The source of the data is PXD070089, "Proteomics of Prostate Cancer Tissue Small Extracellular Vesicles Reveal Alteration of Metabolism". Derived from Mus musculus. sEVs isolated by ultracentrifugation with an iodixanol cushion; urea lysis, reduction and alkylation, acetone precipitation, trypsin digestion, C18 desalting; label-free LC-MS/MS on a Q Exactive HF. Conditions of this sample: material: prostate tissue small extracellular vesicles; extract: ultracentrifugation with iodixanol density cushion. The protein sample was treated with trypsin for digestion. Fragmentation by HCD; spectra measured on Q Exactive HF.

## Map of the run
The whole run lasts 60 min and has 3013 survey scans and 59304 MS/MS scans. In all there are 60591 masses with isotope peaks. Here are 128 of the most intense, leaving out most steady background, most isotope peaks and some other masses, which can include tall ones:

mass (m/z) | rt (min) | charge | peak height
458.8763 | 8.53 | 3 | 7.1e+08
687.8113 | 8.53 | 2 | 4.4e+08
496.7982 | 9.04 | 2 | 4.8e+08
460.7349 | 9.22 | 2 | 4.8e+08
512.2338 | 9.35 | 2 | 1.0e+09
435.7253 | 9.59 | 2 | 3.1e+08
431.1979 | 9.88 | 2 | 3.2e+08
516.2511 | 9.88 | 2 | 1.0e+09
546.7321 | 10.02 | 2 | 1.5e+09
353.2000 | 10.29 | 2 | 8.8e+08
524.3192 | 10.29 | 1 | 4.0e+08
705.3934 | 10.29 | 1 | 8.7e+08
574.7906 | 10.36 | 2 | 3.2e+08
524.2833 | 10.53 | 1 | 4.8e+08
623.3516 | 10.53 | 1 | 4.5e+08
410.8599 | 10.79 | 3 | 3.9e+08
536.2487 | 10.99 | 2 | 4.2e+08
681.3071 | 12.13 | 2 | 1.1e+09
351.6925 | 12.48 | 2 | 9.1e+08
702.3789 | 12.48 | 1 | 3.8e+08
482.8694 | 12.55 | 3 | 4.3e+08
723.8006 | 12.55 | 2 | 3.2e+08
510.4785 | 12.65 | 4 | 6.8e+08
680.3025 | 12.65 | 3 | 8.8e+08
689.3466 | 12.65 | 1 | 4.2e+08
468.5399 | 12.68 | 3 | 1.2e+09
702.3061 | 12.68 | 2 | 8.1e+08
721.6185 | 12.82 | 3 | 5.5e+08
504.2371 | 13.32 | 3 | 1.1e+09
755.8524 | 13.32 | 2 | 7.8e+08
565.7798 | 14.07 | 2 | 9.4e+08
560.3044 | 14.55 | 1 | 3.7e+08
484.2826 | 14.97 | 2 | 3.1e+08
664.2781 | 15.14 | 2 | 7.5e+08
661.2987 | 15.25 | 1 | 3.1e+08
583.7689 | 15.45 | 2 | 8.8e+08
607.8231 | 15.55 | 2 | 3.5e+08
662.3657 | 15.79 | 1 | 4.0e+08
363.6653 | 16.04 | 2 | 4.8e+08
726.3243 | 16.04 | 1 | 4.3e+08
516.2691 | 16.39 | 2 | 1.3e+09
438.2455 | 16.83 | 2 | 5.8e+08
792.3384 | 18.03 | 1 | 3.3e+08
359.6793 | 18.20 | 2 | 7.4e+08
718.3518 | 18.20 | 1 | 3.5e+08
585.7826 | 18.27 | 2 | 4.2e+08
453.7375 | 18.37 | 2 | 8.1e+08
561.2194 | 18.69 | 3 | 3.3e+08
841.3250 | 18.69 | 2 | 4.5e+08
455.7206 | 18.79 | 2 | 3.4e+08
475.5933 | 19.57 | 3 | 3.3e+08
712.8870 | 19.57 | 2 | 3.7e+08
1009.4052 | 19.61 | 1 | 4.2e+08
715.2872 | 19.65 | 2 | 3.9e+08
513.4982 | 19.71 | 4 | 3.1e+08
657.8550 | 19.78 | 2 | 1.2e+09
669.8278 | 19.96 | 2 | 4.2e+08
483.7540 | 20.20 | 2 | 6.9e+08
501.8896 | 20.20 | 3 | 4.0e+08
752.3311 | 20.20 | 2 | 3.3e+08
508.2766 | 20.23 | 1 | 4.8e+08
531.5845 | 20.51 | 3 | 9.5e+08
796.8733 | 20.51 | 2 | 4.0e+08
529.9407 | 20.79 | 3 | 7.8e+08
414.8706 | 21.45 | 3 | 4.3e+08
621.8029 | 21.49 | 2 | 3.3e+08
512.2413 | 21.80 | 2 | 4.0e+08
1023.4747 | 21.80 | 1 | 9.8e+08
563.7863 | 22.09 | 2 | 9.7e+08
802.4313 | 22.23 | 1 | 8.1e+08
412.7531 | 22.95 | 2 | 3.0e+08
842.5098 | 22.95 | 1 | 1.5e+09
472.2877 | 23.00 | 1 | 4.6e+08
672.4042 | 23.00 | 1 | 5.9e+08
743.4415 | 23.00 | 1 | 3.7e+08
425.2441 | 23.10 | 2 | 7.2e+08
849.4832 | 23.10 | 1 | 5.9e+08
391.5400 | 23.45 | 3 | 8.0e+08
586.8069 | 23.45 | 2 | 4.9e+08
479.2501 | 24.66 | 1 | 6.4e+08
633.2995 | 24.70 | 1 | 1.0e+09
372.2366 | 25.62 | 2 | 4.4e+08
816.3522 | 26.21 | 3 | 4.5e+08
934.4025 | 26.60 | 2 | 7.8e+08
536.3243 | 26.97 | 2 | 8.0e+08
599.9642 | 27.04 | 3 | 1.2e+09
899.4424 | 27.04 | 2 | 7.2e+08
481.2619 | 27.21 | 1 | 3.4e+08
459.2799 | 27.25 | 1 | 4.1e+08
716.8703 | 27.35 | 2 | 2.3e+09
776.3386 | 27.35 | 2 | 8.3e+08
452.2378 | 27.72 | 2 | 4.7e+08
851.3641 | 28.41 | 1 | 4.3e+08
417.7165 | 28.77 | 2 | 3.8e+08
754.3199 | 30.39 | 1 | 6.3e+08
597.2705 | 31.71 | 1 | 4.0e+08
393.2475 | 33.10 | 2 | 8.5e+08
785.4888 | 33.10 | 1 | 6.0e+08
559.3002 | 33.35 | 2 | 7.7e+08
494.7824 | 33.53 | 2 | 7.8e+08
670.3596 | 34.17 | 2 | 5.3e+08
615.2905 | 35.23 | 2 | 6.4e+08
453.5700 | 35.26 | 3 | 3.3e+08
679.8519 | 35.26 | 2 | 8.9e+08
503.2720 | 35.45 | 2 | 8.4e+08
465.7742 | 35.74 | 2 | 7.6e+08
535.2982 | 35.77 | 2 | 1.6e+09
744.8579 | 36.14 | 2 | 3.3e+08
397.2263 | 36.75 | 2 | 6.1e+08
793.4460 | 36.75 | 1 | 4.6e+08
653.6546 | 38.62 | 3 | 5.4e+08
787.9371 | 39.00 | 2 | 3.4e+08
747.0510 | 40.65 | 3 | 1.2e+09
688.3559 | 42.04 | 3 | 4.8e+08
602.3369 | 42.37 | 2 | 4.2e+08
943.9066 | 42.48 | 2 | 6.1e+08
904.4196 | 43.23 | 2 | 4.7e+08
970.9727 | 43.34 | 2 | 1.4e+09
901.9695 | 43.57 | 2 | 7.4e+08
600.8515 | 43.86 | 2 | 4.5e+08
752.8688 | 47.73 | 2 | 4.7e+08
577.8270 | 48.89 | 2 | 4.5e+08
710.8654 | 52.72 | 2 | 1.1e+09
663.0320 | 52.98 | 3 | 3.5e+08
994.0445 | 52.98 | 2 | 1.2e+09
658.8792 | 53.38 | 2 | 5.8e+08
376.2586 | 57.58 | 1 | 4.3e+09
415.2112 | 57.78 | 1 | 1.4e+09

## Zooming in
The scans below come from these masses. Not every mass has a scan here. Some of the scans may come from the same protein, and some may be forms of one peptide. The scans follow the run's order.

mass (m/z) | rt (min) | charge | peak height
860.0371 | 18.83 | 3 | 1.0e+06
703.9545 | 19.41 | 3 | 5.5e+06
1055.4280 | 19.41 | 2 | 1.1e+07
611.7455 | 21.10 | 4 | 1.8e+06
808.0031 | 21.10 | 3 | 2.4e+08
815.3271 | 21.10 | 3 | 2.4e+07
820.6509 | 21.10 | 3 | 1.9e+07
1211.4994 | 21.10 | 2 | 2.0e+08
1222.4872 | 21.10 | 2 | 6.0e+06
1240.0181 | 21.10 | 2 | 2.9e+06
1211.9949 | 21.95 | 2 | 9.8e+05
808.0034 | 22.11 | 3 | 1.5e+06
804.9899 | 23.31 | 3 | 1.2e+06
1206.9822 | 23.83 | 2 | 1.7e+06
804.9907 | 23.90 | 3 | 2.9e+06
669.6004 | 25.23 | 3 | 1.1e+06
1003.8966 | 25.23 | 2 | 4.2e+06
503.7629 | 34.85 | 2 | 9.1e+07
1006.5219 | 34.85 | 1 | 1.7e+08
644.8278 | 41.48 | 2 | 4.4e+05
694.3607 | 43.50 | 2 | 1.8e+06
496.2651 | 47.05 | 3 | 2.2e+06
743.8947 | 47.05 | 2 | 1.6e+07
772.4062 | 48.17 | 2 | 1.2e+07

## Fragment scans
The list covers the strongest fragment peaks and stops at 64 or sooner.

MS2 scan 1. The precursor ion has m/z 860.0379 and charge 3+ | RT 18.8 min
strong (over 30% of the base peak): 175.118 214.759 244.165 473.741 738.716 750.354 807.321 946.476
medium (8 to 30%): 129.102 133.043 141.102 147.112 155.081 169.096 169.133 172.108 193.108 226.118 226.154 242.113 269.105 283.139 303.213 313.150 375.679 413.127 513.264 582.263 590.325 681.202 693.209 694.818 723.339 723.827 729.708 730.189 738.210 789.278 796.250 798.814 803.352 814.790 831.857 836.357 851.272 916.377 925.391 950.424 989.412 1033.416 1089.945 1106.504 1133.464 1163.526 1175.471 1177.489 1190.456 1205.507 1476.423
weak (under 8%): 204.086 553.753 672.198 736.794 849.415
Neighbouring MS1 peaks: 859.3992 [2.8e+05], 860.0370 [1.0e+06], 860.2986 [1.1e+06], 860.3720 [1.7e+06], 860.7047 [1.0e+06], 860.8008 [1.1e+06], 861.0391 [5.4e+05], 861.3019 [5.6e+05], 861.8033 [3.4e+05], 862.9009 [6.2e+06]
Peptide: APGSSLGC(cam)GEGC(cam)GPQGC(cam)PVC(cam)SAEKR - 99%
Assignments:
133.043,immonium C(cam)
141.102,a2
155.081,PG internal
169.096,b2
175.118,y1
226.118,b3
242.113,PGS internal
283.139,GPQ internal
303.213,y2
313.150,b4
375.679,y6++
473.741,y8++
513.264,b6
553.753,y9++
582.263,y10++
590.325,y5
694.818,y12++
723.339,y13++
750.354,y6
803.352,y14++
831.857,y15++
836.357,y24+++
849.415,y7
916.377,b10
946.476,y8
1033.416,y19++
1089.945,y20++
1106.504,y9
1133.464,y21++
1163.526,y10
1190.456,b13
1205.507,y23++

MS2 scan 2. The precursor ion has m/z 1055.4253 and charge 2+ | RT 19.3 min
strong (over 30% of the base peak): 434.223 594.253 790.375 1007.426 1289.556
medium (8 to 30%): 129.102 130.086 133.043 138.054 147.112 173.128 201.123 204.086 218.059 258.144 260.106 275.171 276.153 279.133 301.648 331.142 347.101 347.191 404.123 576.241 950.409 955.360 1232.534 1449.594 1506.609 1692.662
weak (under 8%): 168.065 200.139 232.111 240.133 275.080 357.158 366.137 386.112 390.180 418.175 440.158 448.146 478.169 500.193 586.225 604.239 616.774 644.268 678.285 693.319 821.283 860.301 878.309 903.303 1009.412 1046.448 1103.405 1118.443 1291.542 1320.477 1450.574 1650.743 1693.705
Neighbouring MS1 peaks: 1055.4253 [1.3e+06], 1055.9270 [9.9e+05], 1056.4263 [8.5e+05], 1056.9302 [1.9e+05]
Peptide: SLGC(cam)GEGC(cam)GPQGC(cam)PVC(cam)SAEK - 99%
Assignments:
129.102,y1-H2O
130.086,y1-NH3
133.043,immonium C(cam)
147.112,y1
173.128,a2
201.123,b2
218.059,GC(cam) internal
232.111,VC(cam)-CO internal
240.133,b3-H2O
258.144,b3
260.106,VC(cam) internal
275.080,GC(cam)G internal
276.153,y2
331.142,LGC(cam) internal
347.101,C(cam)GE internal
347.191,y3
357.158,C(cam)PV internal
390.180,a4
404.123,GC(cam)GE internal
418.175,b4
434.223,y4
448.146,C(cam)SAE internal
576.241,y5-H2O
586.225,b6-H2O
594.253,y5
604.239,b6
616.774,y11++
644.268,PVC(cam)SAE internal
693.319,y6
790.375,y7
821.283,b8
860.301,b9-H2O
878.309,b9
950.409,y8
955.360,y18++
1007.426,y9
1232.534,y11
1289.556,y12
1320.477,b13
1449.594,y13
1506.609,y14
1692.662,y16

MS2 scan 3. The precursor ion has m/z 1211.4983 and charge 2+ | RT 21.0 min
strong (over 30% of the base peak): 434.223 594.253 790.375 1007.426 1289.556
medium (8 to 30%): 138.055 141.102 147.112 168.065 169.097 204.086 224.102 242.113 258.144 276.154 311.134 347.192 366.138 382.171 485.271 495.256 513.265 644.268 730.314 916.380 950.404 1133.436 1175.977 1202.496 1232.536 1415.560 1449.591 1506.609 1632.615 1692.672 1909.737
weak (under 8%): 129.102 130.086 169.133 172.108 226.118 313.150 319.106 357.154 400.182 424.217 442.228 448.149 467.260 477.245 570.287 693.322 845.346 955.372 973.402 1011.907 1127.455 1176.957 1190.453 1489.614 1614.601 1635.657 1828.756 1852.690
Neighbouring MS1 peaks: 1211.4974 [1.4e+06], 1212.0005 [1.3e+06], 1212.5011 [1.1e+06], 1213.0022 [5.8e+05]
Relative to scan 1, this peptide measures about 156.11 Da lighter. Recurring here: scan 1's b2, b3, b4, b6, b10 and b13. Shifted by that mass: scan 1's y5 to 434.223 (y4 here), y6 to 594.253 (y5 here), y7 to 693.322 (y6 here), y8 to 790.375 (y7 here), y9 to 950.404 (y8 here).
Peptide: APGSSLGC(cam)GEGC(cam)GPQGC(cam)PVC(cam)SAEK - 99%
Assignments:
129.102,y1-H2O
130.086,y1-NH3
141.102,a2
147.112,y1
169.097,b2
224.102,PGS-H2O internal
226.118,b3
242.113,PGS internal
258.144,y2-H2O
276.154,y2
313.150,b4
319.106,C(cam)SA internal
347.192,y3
382.171,b5-H2O
400.182,b5
434.223,y4
442.228,PGSSL internal
448.149,C(cam)SAE internal
485.271,a6
495.256,b6-H2O
513.265,b6
570.287,b7
594.253,y5
644.268,PVC(cam)SAE internal
693.322,y6
730.314,b8
790.375,y7
916.380,b10
950.404,y8
955.372,y18++
973.402,b11
1007.426,y9
1011.907,y19++
1127.455,y22++
1133.436,b12
1175.977,y23++
1190.453,b13
1202.496,parent-H2O++
1232.536,y11
1289.556,y12
1415.560,b15
1449.591,y13
1506.609,y14
1614.601,b17-H2O
1632.615,b17
1635.657,y15
1692.672,y16
1852.690,y17
1909.737,y18

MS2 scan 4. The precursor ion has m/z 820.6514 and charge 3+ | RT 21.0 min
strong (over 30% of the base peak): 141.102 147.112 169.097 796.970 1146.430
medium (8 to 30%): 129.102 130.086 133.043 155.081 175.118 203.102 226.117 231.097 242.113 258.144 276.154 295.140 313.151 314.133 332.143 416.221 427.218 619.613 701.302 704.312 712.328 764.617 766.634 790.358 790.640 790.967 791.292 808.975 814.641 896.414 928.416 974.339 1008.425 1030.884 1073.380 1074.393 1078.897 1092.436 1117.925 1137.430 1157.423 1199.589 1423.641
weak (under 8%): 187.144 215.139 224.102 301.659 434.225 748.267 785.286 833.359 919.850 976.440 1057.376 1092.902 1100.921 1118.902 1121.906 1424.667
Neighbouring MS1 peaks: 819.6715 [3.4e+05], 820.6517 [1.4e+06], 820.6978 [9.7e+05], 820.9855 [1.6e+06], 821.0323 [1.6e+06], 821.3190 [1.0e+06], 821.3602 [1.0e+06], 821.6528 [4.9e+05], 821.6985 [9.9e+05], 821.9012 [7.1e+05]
Peptide: APGSSLGC(cam)GEGC(cam)GPQGC(cam)PVC(cam)SAEK with a calcium ion in place of two protons (+37.947 Da) (unlocalised) - 40%
Assignments:
129.102,y1-H2O
130.086,y1-NH3
133.043,immonium C(cam)
141.102,a2
147.112,y1
169.097,b2
224.102,PGS-H2O internal
226.117,b3
242.113,PGS internal
258.144,y2-H2O
276.154,y2
295.140,b4-H2O
313.151,b4
416.221,y4-H2O
434.225,y4
764.617,y22+++
796.970,y23+++
814.641,parent-H2O+++
974.339,y18++
1030.884,y19++
1074.393,y20++
1117.925,y21++
1137.430,y22-H2O++
1146.430,y22++

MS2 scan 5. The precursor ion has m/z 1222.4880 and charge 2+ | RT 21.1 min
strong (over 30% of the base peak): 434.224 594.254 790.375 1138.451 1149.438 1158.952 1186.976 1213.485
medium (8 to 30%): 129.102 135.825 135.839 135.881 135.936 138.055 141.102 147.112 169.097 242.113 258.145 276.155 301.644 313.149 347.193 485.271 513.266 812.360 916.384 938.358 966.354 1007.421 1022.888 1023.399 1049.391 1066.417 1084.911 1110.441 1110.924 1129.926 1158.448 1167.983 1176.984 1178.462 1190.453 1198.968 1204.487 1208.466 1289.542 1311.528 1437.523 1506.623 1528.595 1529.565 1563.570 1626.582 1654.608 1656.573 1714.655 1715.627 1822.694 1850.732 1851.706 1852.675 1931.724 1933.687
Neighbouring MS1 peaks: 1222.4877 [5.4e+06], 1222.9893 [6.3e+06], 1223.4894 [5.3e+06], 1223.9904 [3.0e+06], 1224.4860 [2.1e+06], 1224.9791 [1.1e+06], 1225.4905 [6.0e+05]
Against scan 3, this peptide measures about 21.98 Da heavier. Shared peaks include scan 3's y2, y3, y4, y5, y7, y9, y12 and y14. Moved by the same mass: that scan's b10 to 938.358, b15 to 1437.523, b17 to 1654.608, y16 to 1714.655, y18 to 1931.724.
Peptide: APGSSLGC(cam)GEGC(cam)GPQGC(cam)PVC(cam)SAEK with a sodium ion in place of a proton (+21.982 Da) (unlocalised) - 90%
Assignments:
129.102,y1-H2O
141.102,a2
147.112,y1
169.097,b2
242.113,PGS internal
258.145,y2-H2O
276.155,y2
313.149,b4
347.193,y3
434.224,y4
485.271,a6
513.266,b6
594.254,y5
790.375,y7
938.358,b10
966.354,y18++
1007.421,y9
1022.888,y19++
1066.417,y20++
1129.926,y22-NH3++
1138.451,y22++
1178.462,y23-NH3++
1186.976,y23++
1213.485,parent-H2O++
1289.542,y12
1437.523,b15
1506.623,y14
1654.608,b17
1714.655,y16
1850.732,b19
1931.724,y18

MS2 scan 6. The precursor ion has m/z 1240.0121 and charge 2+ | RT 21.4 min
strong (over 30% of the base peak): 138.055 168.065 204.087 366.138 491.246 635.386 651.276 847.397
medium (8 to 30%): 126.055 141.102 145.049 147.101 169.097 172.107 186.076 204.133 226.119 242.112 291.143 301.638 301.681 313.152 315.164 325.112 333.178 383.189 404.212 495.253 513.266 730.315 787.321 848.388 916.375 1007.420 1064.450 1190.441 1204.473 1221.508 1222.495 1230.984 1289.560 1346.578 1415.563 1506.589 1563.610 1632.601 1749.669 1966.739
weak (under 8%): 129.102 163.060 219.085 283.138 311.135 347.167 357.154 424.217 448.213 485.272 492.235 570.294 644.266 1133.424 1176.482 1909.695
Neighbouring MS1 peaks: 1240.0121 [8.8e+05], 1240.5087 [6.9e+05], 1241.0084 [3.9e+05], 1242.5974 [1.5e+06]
Relative to scan 3, the neutral mass is about 57.03 Da heavier. Shared peaks include scan 3's b6, b7, b8, b10, b12, b13, b15 and b17. Moved by the same mass: scan 3's y2 to 333.178, y3 to 404.212, y4 to 491.246, y5 to 651.276, y7 to 847.397.
Peptide: APGSSLGC(cam)GEGC(cam)GPQGC(cam)PVC(cam)SAE(cam)K - 65% or APGSSLGC(cam)GEGC(cam)GPQGC(cam)PVC(cam)SAEK(cam) - 10%
These differ only in where the modification sits.
Assignments (best match):
129.102,y1-H2O
141.102,a2
169.097,b2
226.119,b3
242.112,PGS internal
283.138,GPQ internal
313.152,b4
315.164,y2-H2O
333.178,y2
404.212,y3
485.272,a6
491.246,y4
495.253,b6-H2O
513.266,b6
570.294,b7
651.276,y5
730.315,b8
847.397,y7
916.375,b10
1007.420,y8
1064.450,y9
1133.424,b12
1190.441,b13
1204.473,y23++
1230.984,parent-H2O++
1289.560,y11
1346.578,y12
1415.563,b15
1506.589,y13
1563.610,y14
1632.601,b17
1749.669,y16
1909.695,y17
1966.739,y18

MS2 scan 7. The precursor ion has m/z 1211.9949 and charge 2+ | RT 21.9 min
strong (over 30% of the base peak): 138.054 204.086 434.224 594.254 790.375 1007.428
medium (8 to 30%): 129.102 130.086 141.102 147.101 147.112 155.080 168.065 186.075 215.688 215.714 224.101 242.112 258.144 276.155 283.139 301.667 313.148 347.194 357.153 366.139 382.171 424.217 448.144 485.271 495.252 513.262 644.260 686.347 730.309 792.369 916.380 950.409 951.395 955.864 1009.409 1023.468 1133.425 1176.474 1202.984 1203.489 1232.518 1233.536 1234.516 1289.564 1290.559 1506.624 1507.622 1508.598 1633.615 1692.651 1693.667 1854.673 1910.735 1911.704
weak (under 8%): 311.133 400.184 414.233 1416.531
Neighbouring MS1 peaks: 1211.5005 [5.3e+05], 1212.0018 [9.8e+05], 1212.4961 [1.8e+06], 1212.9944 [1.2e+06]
Compared with scan 3, the neutral mass is about 0.99 Da heavier. Recurring here: scan 3's y1, y2, y3, y4, y5, y7, y8 and y9. Shifted by that mass: that scan's b15 to 1416.531, b17 to 1633.615, y11 to 1233.536, y12 to 1290.559, y14 to 1507.622.
Peptide: APGSSLGC(cam)GEGC(cam)GPQ(deam)GC(cam)PVC(cam)SAEK - 98%
Assignments:
129.102,y1-H2O
130.086,y1-NH3
141.102,a2
147.112,y1
155.080,PG internal
224.101,PGS-H2O internal
242.112,PGS internal
258.144,y2-H2O
276.155,y2
313.148,b4
347.194,y3
382.171,b5-H2O
400.184,b5
434.224,y4
485.271,a6
495.252,b6-H2O
513.262,b6
594.254,y5
730.309,b8
790.375,y7
916.380,b10
950.409,y8
955.864,y18++
1007.428,y9
1133.425,b12
1176.474,y23++
1202.984,parent-H2O++
1203.489,parent-NH3++
1233.536,y11
1290.559,y12
1416.531,b15
1507.622,y14
1633.615,b17
1693.667,y16
1910.735,y18

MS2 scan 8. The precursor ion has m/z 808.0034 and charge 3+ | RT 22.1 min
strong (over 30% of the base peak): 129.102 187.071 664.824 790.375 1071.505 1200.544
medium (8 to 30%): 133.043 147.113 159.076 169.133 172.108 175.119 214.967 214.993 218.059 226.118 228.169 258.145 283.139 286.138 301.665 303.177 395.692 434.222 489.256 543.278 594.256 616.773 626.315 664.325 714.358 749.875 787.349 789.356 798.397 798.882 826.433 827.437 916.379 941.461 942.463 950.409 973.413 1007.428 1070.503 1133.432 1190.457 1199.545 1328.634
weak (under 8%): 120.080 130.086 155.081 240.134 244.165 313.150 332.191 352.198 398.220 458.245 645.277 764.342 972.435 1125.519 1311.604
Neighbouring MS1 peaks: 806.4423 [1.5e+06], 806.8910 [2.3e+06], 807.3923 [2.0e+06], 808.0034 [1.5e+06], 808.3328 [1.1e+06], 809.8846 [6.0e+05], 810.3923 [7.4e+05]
The same neutral mass as scan 3, in a different charge state. Recurring here: scan 3's b12, b13, y1, y4, y5, y7, y8 and y9.
Peptide: APGSSLGC(cam)GEGC(cam)GPQGC(cam)PVC(cam)SAEK - 99%
Assignments:
129.102,y1-H2O
130.086,y1-NH3
133.043,immonium C(cam)
147.113,y1
226.118,b3
258.145,y2-H2O
283.139,GPQ internal
313.150,b4
395.692,y7++
434.222,y4
594.256,y5
616.773,y11++
645.277,y12++
787.349,b9
790.375,y7
916.379,b10
950.409,y8
973.413,b11
1007.428,y9
1133.432,b12
1190.457,b13

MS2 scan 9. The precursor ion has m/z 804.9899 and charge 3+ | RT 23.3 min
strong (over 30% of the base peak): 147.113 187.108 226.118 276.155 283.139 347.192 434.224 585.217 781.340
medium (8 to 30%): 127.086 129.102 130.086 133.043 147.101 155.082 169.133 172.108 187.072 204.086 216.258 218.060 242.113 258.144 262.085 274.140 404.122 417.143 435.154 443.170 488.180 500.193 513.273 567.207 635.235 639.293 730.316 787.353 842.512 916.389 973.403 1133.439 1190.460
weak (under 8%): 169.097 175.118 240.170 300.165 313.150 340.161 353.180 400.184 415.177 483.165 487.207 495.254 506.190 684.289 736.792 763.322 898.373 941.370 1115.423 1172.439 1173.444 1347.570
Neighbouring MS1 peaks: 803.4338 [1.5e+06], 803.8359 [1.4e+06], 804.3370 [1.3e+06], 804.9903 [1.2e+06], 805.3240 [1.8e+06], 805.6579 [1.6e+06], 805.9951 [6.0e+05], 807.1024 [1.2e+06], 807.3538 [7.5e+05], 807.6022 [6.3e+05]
Relative to scan 3, the neutral mass is about 9.03 Da lighter. Recurring here: that scan's b10, b11, b12, b13, y1, y2, y3 and y4. Moved by the same mass: scan 3's y5 to 585.217, y6 to 684.289, y7 to 781.340, y8 to 941.370.
Peptide: APGSSLGC(cam)GEGC(cam)GPQGC(cam)PVC(triox)SAEK - 90%
Assignments:
127.086,PG-CO internal
129.102,y1-H2O
130.086,y1-NH3
133.043,immonium C(cam)
147.113,y1
155.082,PG internal
169.097,b2
187.072,GE internal
218.060,GC(cam) internal
226.118,b3
242.113,PGS internal
258.144,y2-H2O
276.155,y2
283.139,GPQ internal
313.150,b4
340.161,GPQG internal
347.192,y3
400.184,b5
404.122,GC(cam)GE internal
434.224,y4
435.154,PVC(triox)S internal
443.170,C(cam)GPQ internal
495.254,b6-H2O
506.190,PVC(triox)SA internal
567.207,y5-H2O
585.217,y5
635.235,PVC(triox)SAE internal
639.293,PQGC(cam)PV internal
684.289,y6
730.316,b8
763.322,y7-H2O
781.340,y7
898.373,b10-H2O
916.389,b10
941.370,y8
973.403,b11
1115.423,b12-H2O
1133.439,b12
1172.439,b13-H2O
1173.444,b13-H2O iso1
1190.460,b13

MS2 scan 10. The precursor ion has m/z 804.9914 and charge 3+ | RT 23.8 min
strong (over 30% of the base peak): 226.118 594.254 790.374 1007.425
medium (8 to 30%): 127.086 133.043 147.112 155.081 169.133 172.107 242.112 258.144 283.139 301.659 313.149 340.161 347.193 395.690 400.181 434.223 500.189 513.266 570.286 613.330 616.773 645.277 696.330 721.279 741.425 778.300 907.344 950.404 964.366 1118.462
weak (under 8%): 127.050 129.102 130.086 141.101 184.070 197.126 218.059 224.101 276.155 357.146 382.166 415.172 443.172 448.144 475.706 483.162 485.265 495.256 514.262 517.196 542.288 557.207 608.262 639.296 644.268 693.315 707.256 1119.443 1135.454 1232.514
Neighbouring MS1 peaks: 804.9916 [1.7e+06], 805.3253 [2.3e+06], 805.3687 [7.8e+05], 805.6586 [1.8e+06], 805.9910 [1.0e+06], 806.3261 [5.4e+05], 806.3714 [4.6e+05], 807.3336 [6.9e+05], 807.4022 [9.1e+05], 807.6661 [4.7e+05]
The same precursor as scan 9 and at about the same time. A modification may sit on another residue here, which would move the fragments between the two sites. Recurring here: scan 9's b3, b4, b5, y1, y2, y3 and y4.
Peptide: APGSSLGC(triox)GEGC(cam)GPQGC(cam)PVC(cam)SAEK - 90%
Assignments:
127.086,PG-CO internal
129.102,y1-H2O
130.086,y1-NH3
133.043,immonium C(cam)
141.101,a2
147.112,y1
155.081,PG internal
169.133,PV-CO internal
197.126,PV internal
218.059,GC(cam) internal
224.101,PGS-H2O internal
226.118,b3
242.112,PGS internal
258.144,y2-H2O
276.155,y2
283.139,GPQ internal
313.149,b4
340.161,GPQG internal
347.193,y3
382.166,b5-H2O
395.690,y7++
400.181,b5
434.223,y4
443.172,C(cam)GPQ internal
475.706,y8++
495.256,b6-H2O
513.266,b6
542.288,a7
570.286,b7
594.254,y5
608.262,y11-NH3++
616.773,y11++
644.268,PVC(cam)SAE internal
645.277,y12++
693.315,y6
721.279,b8
778.300,b9
790.374,y7
907.344,b10
950.404,y8
964.366,b11
1007.425,y9
1118.462,y10-NH3

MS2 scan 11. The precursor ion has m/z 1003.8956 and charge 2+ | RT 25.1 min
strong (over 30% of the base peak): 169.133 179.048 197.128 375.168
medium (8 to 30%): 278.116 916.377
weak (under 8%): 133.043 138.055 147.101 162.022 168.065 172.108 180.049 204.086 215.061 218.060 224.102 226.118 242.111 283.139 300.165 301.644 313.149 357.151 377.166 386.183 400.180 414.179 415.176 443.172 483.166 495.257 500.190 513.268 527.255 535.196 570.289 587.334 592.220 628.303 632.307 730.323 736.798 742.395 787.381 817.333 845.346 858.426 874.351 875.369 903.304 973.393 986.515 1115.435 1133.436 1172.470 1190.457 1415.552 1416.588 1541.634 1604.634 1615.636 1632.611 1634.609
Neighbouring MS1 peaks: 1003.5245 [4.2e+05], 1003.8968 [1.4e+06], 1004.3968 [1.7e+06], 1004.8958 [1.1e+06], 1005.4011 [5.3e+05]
Compared with scan 3, the neutral mass is about 415.21 Da lighter. Shared peaks include scan 3's b7, b8, b10, b11, b12, b13, b15 and b17. Moved by the same mass: that scan's y5 to 179.048 (y1 here), y6 to 278.116 (y2 here), y7 to 375.168 (y3 here), y8 to 535.196 (y4 here), y9 to 592.220 (y5 here).
Peptide: APGSSLGC(cam)GEGC(cam)GPQGC(cam)PVC(cam) - 99%
Assignments:
133.043,immonium C(cam)
169.133,PV-CO internal
179.048,y1
197.128,PV internal
218.060,GC(cam) internal
224.102,PGS-H2O internal
226.118,b3
242.111,PGS internal
278.116,y2
283.139,GPQ internal
313.149,b4
375.168,y3
400.180,b5
414.179,GC(cam)PV internal
443.172,C(cam)GPQ internal
495.257,b6-H2O
513.268,b6
535.196,y4
570.289,b7
592.220,y5
730.323,b8
817.333,y7
874.351,y8
916.377,b10
973.393,b11
1115.435,b12-H2O
1133.436,b12
1190.457,b13
1415.552,b15
1632.611,b17

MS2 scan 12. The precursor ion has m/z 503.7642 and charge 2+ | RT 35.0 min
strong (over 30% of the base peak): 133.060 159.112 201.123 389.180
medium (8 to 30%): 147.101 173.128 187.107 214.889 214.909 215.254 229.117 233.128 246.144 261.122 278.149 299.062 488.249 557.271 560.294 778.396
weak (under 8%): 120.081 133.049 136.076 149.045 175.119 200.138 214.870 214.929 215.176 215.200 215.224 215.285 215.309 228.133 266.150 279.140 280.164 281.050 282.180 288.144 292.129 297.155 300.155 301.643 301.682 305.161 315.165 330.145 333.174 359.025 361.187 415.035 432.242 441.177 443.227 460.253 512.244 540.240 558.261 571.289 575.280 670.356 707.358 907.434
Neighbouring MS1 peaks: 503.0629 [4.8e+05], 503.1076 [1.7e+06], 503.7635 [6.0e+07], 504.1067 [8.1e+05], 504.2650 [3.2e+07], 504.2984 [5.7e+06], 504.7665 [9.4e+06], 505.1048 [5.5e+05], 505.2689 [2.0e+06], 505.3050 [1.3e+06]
Peptide: VEAFGAAWR - 90%
Assignments:
120.081,immonium F
175.119,y1
201.123,a2
229.117,b2
300.155,b3
557.271,b6-H2O
560.294,y5
575.280,b6
707.358,y6
778.396,y7
907.434,y8

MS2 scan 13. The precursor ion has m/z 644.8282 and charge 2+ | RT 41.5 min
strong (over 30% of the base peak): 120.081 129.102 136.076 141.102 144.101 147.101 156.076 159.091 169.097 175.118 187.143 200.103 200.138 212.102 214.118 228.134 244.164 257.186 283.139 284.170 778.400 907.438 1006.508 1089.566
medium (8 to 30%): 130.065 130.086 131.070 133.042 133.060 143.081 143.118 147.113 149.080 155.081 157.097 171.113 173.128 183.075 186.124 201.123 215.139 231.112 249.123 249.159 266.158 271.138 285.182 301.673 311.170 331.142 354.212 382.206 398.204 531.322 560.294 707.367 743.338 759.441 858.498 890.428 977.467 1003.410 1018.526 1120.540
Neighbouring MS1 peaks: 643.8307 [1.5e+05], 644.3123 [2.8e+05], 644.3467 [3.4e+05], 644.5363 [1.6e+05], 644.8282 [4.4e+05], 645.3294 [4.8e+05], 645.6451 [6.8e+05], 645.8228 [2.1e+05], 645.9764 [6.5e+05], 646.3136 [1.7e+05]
Compared with scan 12, the neutral mass is about 282.13 Da heavier. Shared peaks include that scan's y1, y5, y6, y7 and y8.
Peptide: APNVEAFGAAWR - 99%
Assignments:
120.081,immonium F
141.102,a2
159.091,immonium W
169.097,b2
175.118,y1
200.103,GAA internal
283.139,b3
311.170,PNV internal
354.212,a4
382.206,b4
560.294,y5
707.367,y6
778.400,y7
907.438,y8
1006.508,y9
1120.540,y10

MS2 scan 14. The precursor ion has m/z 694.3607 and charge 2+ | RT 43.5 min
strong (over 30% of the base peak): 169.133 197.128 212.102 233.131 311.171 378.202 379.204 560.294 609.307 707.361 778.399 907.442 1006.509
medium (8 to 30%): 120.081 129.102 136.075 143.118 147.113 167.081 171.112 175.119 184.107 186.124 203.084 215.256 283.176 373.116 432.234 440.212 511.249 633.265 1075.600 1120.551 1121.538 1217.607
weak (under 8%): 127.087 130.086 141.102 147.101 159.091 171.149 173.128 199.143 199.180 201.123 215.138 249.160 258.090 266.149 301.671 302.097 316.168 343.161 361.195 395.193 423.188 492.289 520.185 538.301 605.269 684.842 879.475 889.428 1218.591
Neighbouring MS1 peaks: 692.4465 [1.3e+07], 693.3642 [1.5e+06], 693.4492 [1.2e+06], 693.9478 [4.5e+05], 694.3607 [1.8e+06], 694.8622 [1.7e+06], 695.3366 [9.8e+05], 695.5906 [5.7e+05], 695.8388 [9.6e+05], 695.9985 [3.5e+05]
Compared with scan 13, this peptide measures about 99.06 Da heavier. Shared peaks include that scan's y1, y5, y6, y7, y8, y9 and y10.
Peptide: VAPNVEAFGAAWR - 99%
Assignments:
120.081,immonium F
143.118,a2
159.091,immonium W
171.112,b2
175.119,y1
311.171,PNV internal
343.161,NVE internal
361.195,y2
432.234,y3
440.212,PNVE internal
511.249,PNVEA internal
560.294,y5
609.307,y11++
707.361,y6
778.399,y7
889.428,y8-H2O
907.442,y8
1006.509,y9
1120.551,y10
1217.607,y11

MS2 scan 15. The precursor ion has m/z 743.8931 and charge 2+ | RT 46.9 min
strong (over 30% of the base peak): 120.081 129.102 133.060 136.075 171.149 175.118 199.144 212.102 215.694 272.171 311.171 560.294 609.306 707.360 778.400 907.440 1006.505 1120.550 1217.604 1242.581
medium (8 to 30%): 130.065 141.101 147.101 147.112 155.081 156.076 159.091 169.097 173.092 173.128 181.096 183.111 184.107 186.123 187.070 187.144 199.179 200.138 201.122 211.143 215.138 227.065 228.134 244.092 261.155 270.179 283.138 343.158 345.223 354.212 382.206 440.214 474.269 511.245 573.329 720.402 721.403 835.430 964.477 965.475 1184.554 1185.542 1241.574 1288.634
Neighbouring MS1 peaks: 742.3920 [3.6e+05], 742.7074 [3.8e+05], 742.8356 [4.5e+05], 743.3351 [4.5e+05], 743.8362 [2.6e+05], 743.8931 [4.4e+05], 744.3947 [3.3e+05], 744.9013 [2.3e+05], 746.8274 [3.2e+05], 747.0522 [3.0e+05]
Relative to scan 14, this peptide measures about 99.06 Da heavier. The peaks in common include that scan's y5, y6, y7, y8, y9, y10, y11 and y11++. Shifted by that mass: that scan's b2 to 270.179 (b3 here).
Peptide: VVAPNVEAFGAAWR - 99%
Assignments:
120.081,immonium F
141.101,AP-CO internal
159.091,immonium W
169.097,AP internal
171.149,a2
175.118,y1
184.107,PN-CO internal
199.144,b2
212.102,PN internal
270.179,b3
283.138,APN internal
311.171,PNV internal
343.158,NVE internal
382.206,VAPN internal
440.214,PNVE internal
560.294,y5
609.306,y11++
707.360,y6
778.400,y7
907.440,y8
1006.505,y9
1120.550,y10
1217.604,y11
1288.634,y12

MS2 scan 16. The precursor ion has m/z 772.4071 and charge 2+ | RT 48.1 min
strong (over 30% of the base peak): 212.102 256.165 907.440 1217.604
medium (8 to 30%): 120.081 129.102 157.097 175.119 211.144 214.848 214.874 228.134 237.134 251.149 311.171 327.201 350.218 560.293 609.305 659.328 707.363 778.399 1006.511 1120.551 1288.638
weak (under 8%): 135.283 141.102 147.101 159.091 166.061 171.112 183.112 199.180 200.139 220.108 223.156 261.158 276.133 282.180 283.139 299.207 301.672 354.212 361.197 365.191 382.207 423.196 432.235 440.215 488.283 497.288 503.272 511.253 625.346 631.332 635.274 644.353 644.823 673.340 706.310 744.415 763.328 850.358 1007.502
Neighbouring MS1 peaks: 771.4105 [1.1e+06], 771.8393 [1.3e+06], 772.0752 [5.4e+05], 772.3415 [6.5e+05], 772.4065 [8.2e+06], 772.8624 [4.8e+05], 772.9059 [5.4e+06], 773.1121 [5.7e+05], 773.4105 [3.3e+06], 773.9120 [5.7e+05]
Compared with scan 15, this peptide measures about 57.03 Da heavier. The peaks in common include scan 15's y6, y7, y8, y9, y10, y11, y11++ and y12. Moved by the same mass: scan 15's b2 to 256.165 (b3 here), b3 to 327.201 (b4 here).
Peptide: GVVAPNVEAFGAAWR - 99%
Assignments:
120.081,immonium F
129.102,a2
157.097,b2
159.091,immonium W
171.112,VA internal
175.119,y1
212.102,PN internal
256.165,b3
276.133,AFG internal
283.139,APN internal
299.207,a4
311.171,PNV internal
327.201,b4
361.197,y2
382.207,VAPN internal
432.235,y3
440.215,PNVE internal
503.272,y4
511.253,PNVEA internal
560.293,y5
609.305,y11++
644.823,y12++
707.363,y6
778.399,y7
907.440,y8
1006.511,y9
1120.551,y10
1217.604,y11
1288.638,y12

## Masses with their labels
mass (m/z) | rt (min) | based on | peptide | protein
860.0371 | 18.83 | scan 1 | APGSSLGC(cam)GEGC(cam)GPQGC(cam)PVC(cam)SAEKR | Fcgbpl1
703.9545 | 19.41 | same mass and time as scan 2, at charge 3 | SLGC(cam)GEGC(cam)GPQGC(cam)PVC(cam)SAEK | Fcgbpl1
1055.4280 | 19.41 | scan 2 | SLGC(cam)GEGC(cam)GPQGC(cam)PVC(cam)SAEK | Fcgbpl1
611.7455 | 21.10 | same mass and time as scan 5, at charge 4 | APGSSLGC(cam)GEGC(cam)GPQGC(cam)PVC(cam)SAEK plus a sodium ion in place of a proton (+21.982 Da), site not determined | Fcgbpl1
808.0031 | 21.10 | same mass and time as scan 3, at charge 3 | APGSSLGC(cam)GEGC(cam)GPQGC(cam)PVC(cam)SAEK | Fcgbpl1
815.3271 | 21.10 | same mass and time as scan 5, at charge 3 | APGSSLGC(cam)GEGC(cam)GPQGC(cam)PVC(cam)SAEK with a sodium ion in place of a proton (+21.982 Da) (unlocalised) | Fcgbpl1
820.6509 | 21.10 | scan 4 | APGSSLGC(cam)GEGC(cam)GPQGC(cam)PVC(cam)SAEK with a calcium ion in place of two protons (+37.947 Da) (unlocalised) (only a guess) | Fcgbpl1, if the peptide is right
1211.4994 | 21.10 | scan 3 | APGSSLGC(cam)GEGC(cam)GPQGC(cam)PVC(cam)SAEK | Fcgbpl1
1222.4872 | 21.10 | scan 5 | APGSSLGC(cam)GEGC(cam)GPQGC(cam)PVC(cam)SAEK with a sodium ion in place of a proton (+21.982 Da) (unlocalised) | Fcgbpl1
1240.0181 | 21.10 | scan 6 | APGSSLGC(cam)GEGC(cam)GPQGC(cam)PVC(cam)SAE(cam)K (uncertain) | Fcgbpl1, if the peptide is right
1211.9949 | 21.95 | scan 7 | APGSSLGC(cam)GEGC(cam)GPQ(deam)GC(cam)PVC(cam)SAEK | Fcgbpl1
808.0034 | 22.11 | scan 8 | APGSSLGC(cam)GEGC(cam)GPQGC(cam)PVC(cam)SAEK | Fcgbpl1
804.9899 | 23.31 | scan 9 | APGSSLGC(cam)GEGC(cam)GPQGC(cam)PVC(triox)SAEK | Fcgbpl1
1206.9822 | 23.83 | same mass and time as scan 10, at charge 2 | APGSSLGC(triox)GEGC(cam)GPQGC(cam)PVC(cam)SAEK | Fcgbpl1
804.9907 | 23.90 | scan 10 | APGSSLGC(triox)GEGC(cam)GPQGC(cam)PVC(cam)SAEK | Fcgbpl1
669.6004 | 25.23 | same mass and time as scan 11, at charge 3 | APGSSLGC(cam)GEGC(cam)GPQGC(cam)PVC(cam) | Fcgbpl1
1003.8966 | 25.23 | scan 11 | APGSSLGC(cam)GEGC(cam)GPQGC(cam)PVC(cam) | Fcgbpl1
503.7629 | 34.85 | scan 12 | VEAFGAAWR | Fcgbpl1
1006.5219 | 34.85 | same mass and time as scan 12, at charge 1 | VEAFGAAWR | Fcgbpl1
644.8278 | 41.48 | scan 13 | APNVEAFGAAWR | Fcgbpl1
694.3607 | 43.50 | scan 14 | VAPNVEAFGAAWR | Fcgbpl1
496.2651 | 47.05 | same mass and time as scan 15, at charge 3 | VVAPNVEAFGAAWR | Fcgbpl1
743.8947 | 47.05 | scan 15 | VVAPNVEAFGAAWR | Fcgbpl1
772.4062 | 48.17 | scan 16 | GVVAPNVEAFGAAWR | Fcgbpl1

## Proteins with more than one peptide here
- Scans 1, 2, 3, 5, 7, 8, 9, 10, 11, 12, 13, 14, 15 and 16: 9 peptides of Mucin-2 (Fcgbpl1, E9PVG8). These scans cover residues 2178-2217 of its 2581 residues. Scans 4 and 6 may belong here too.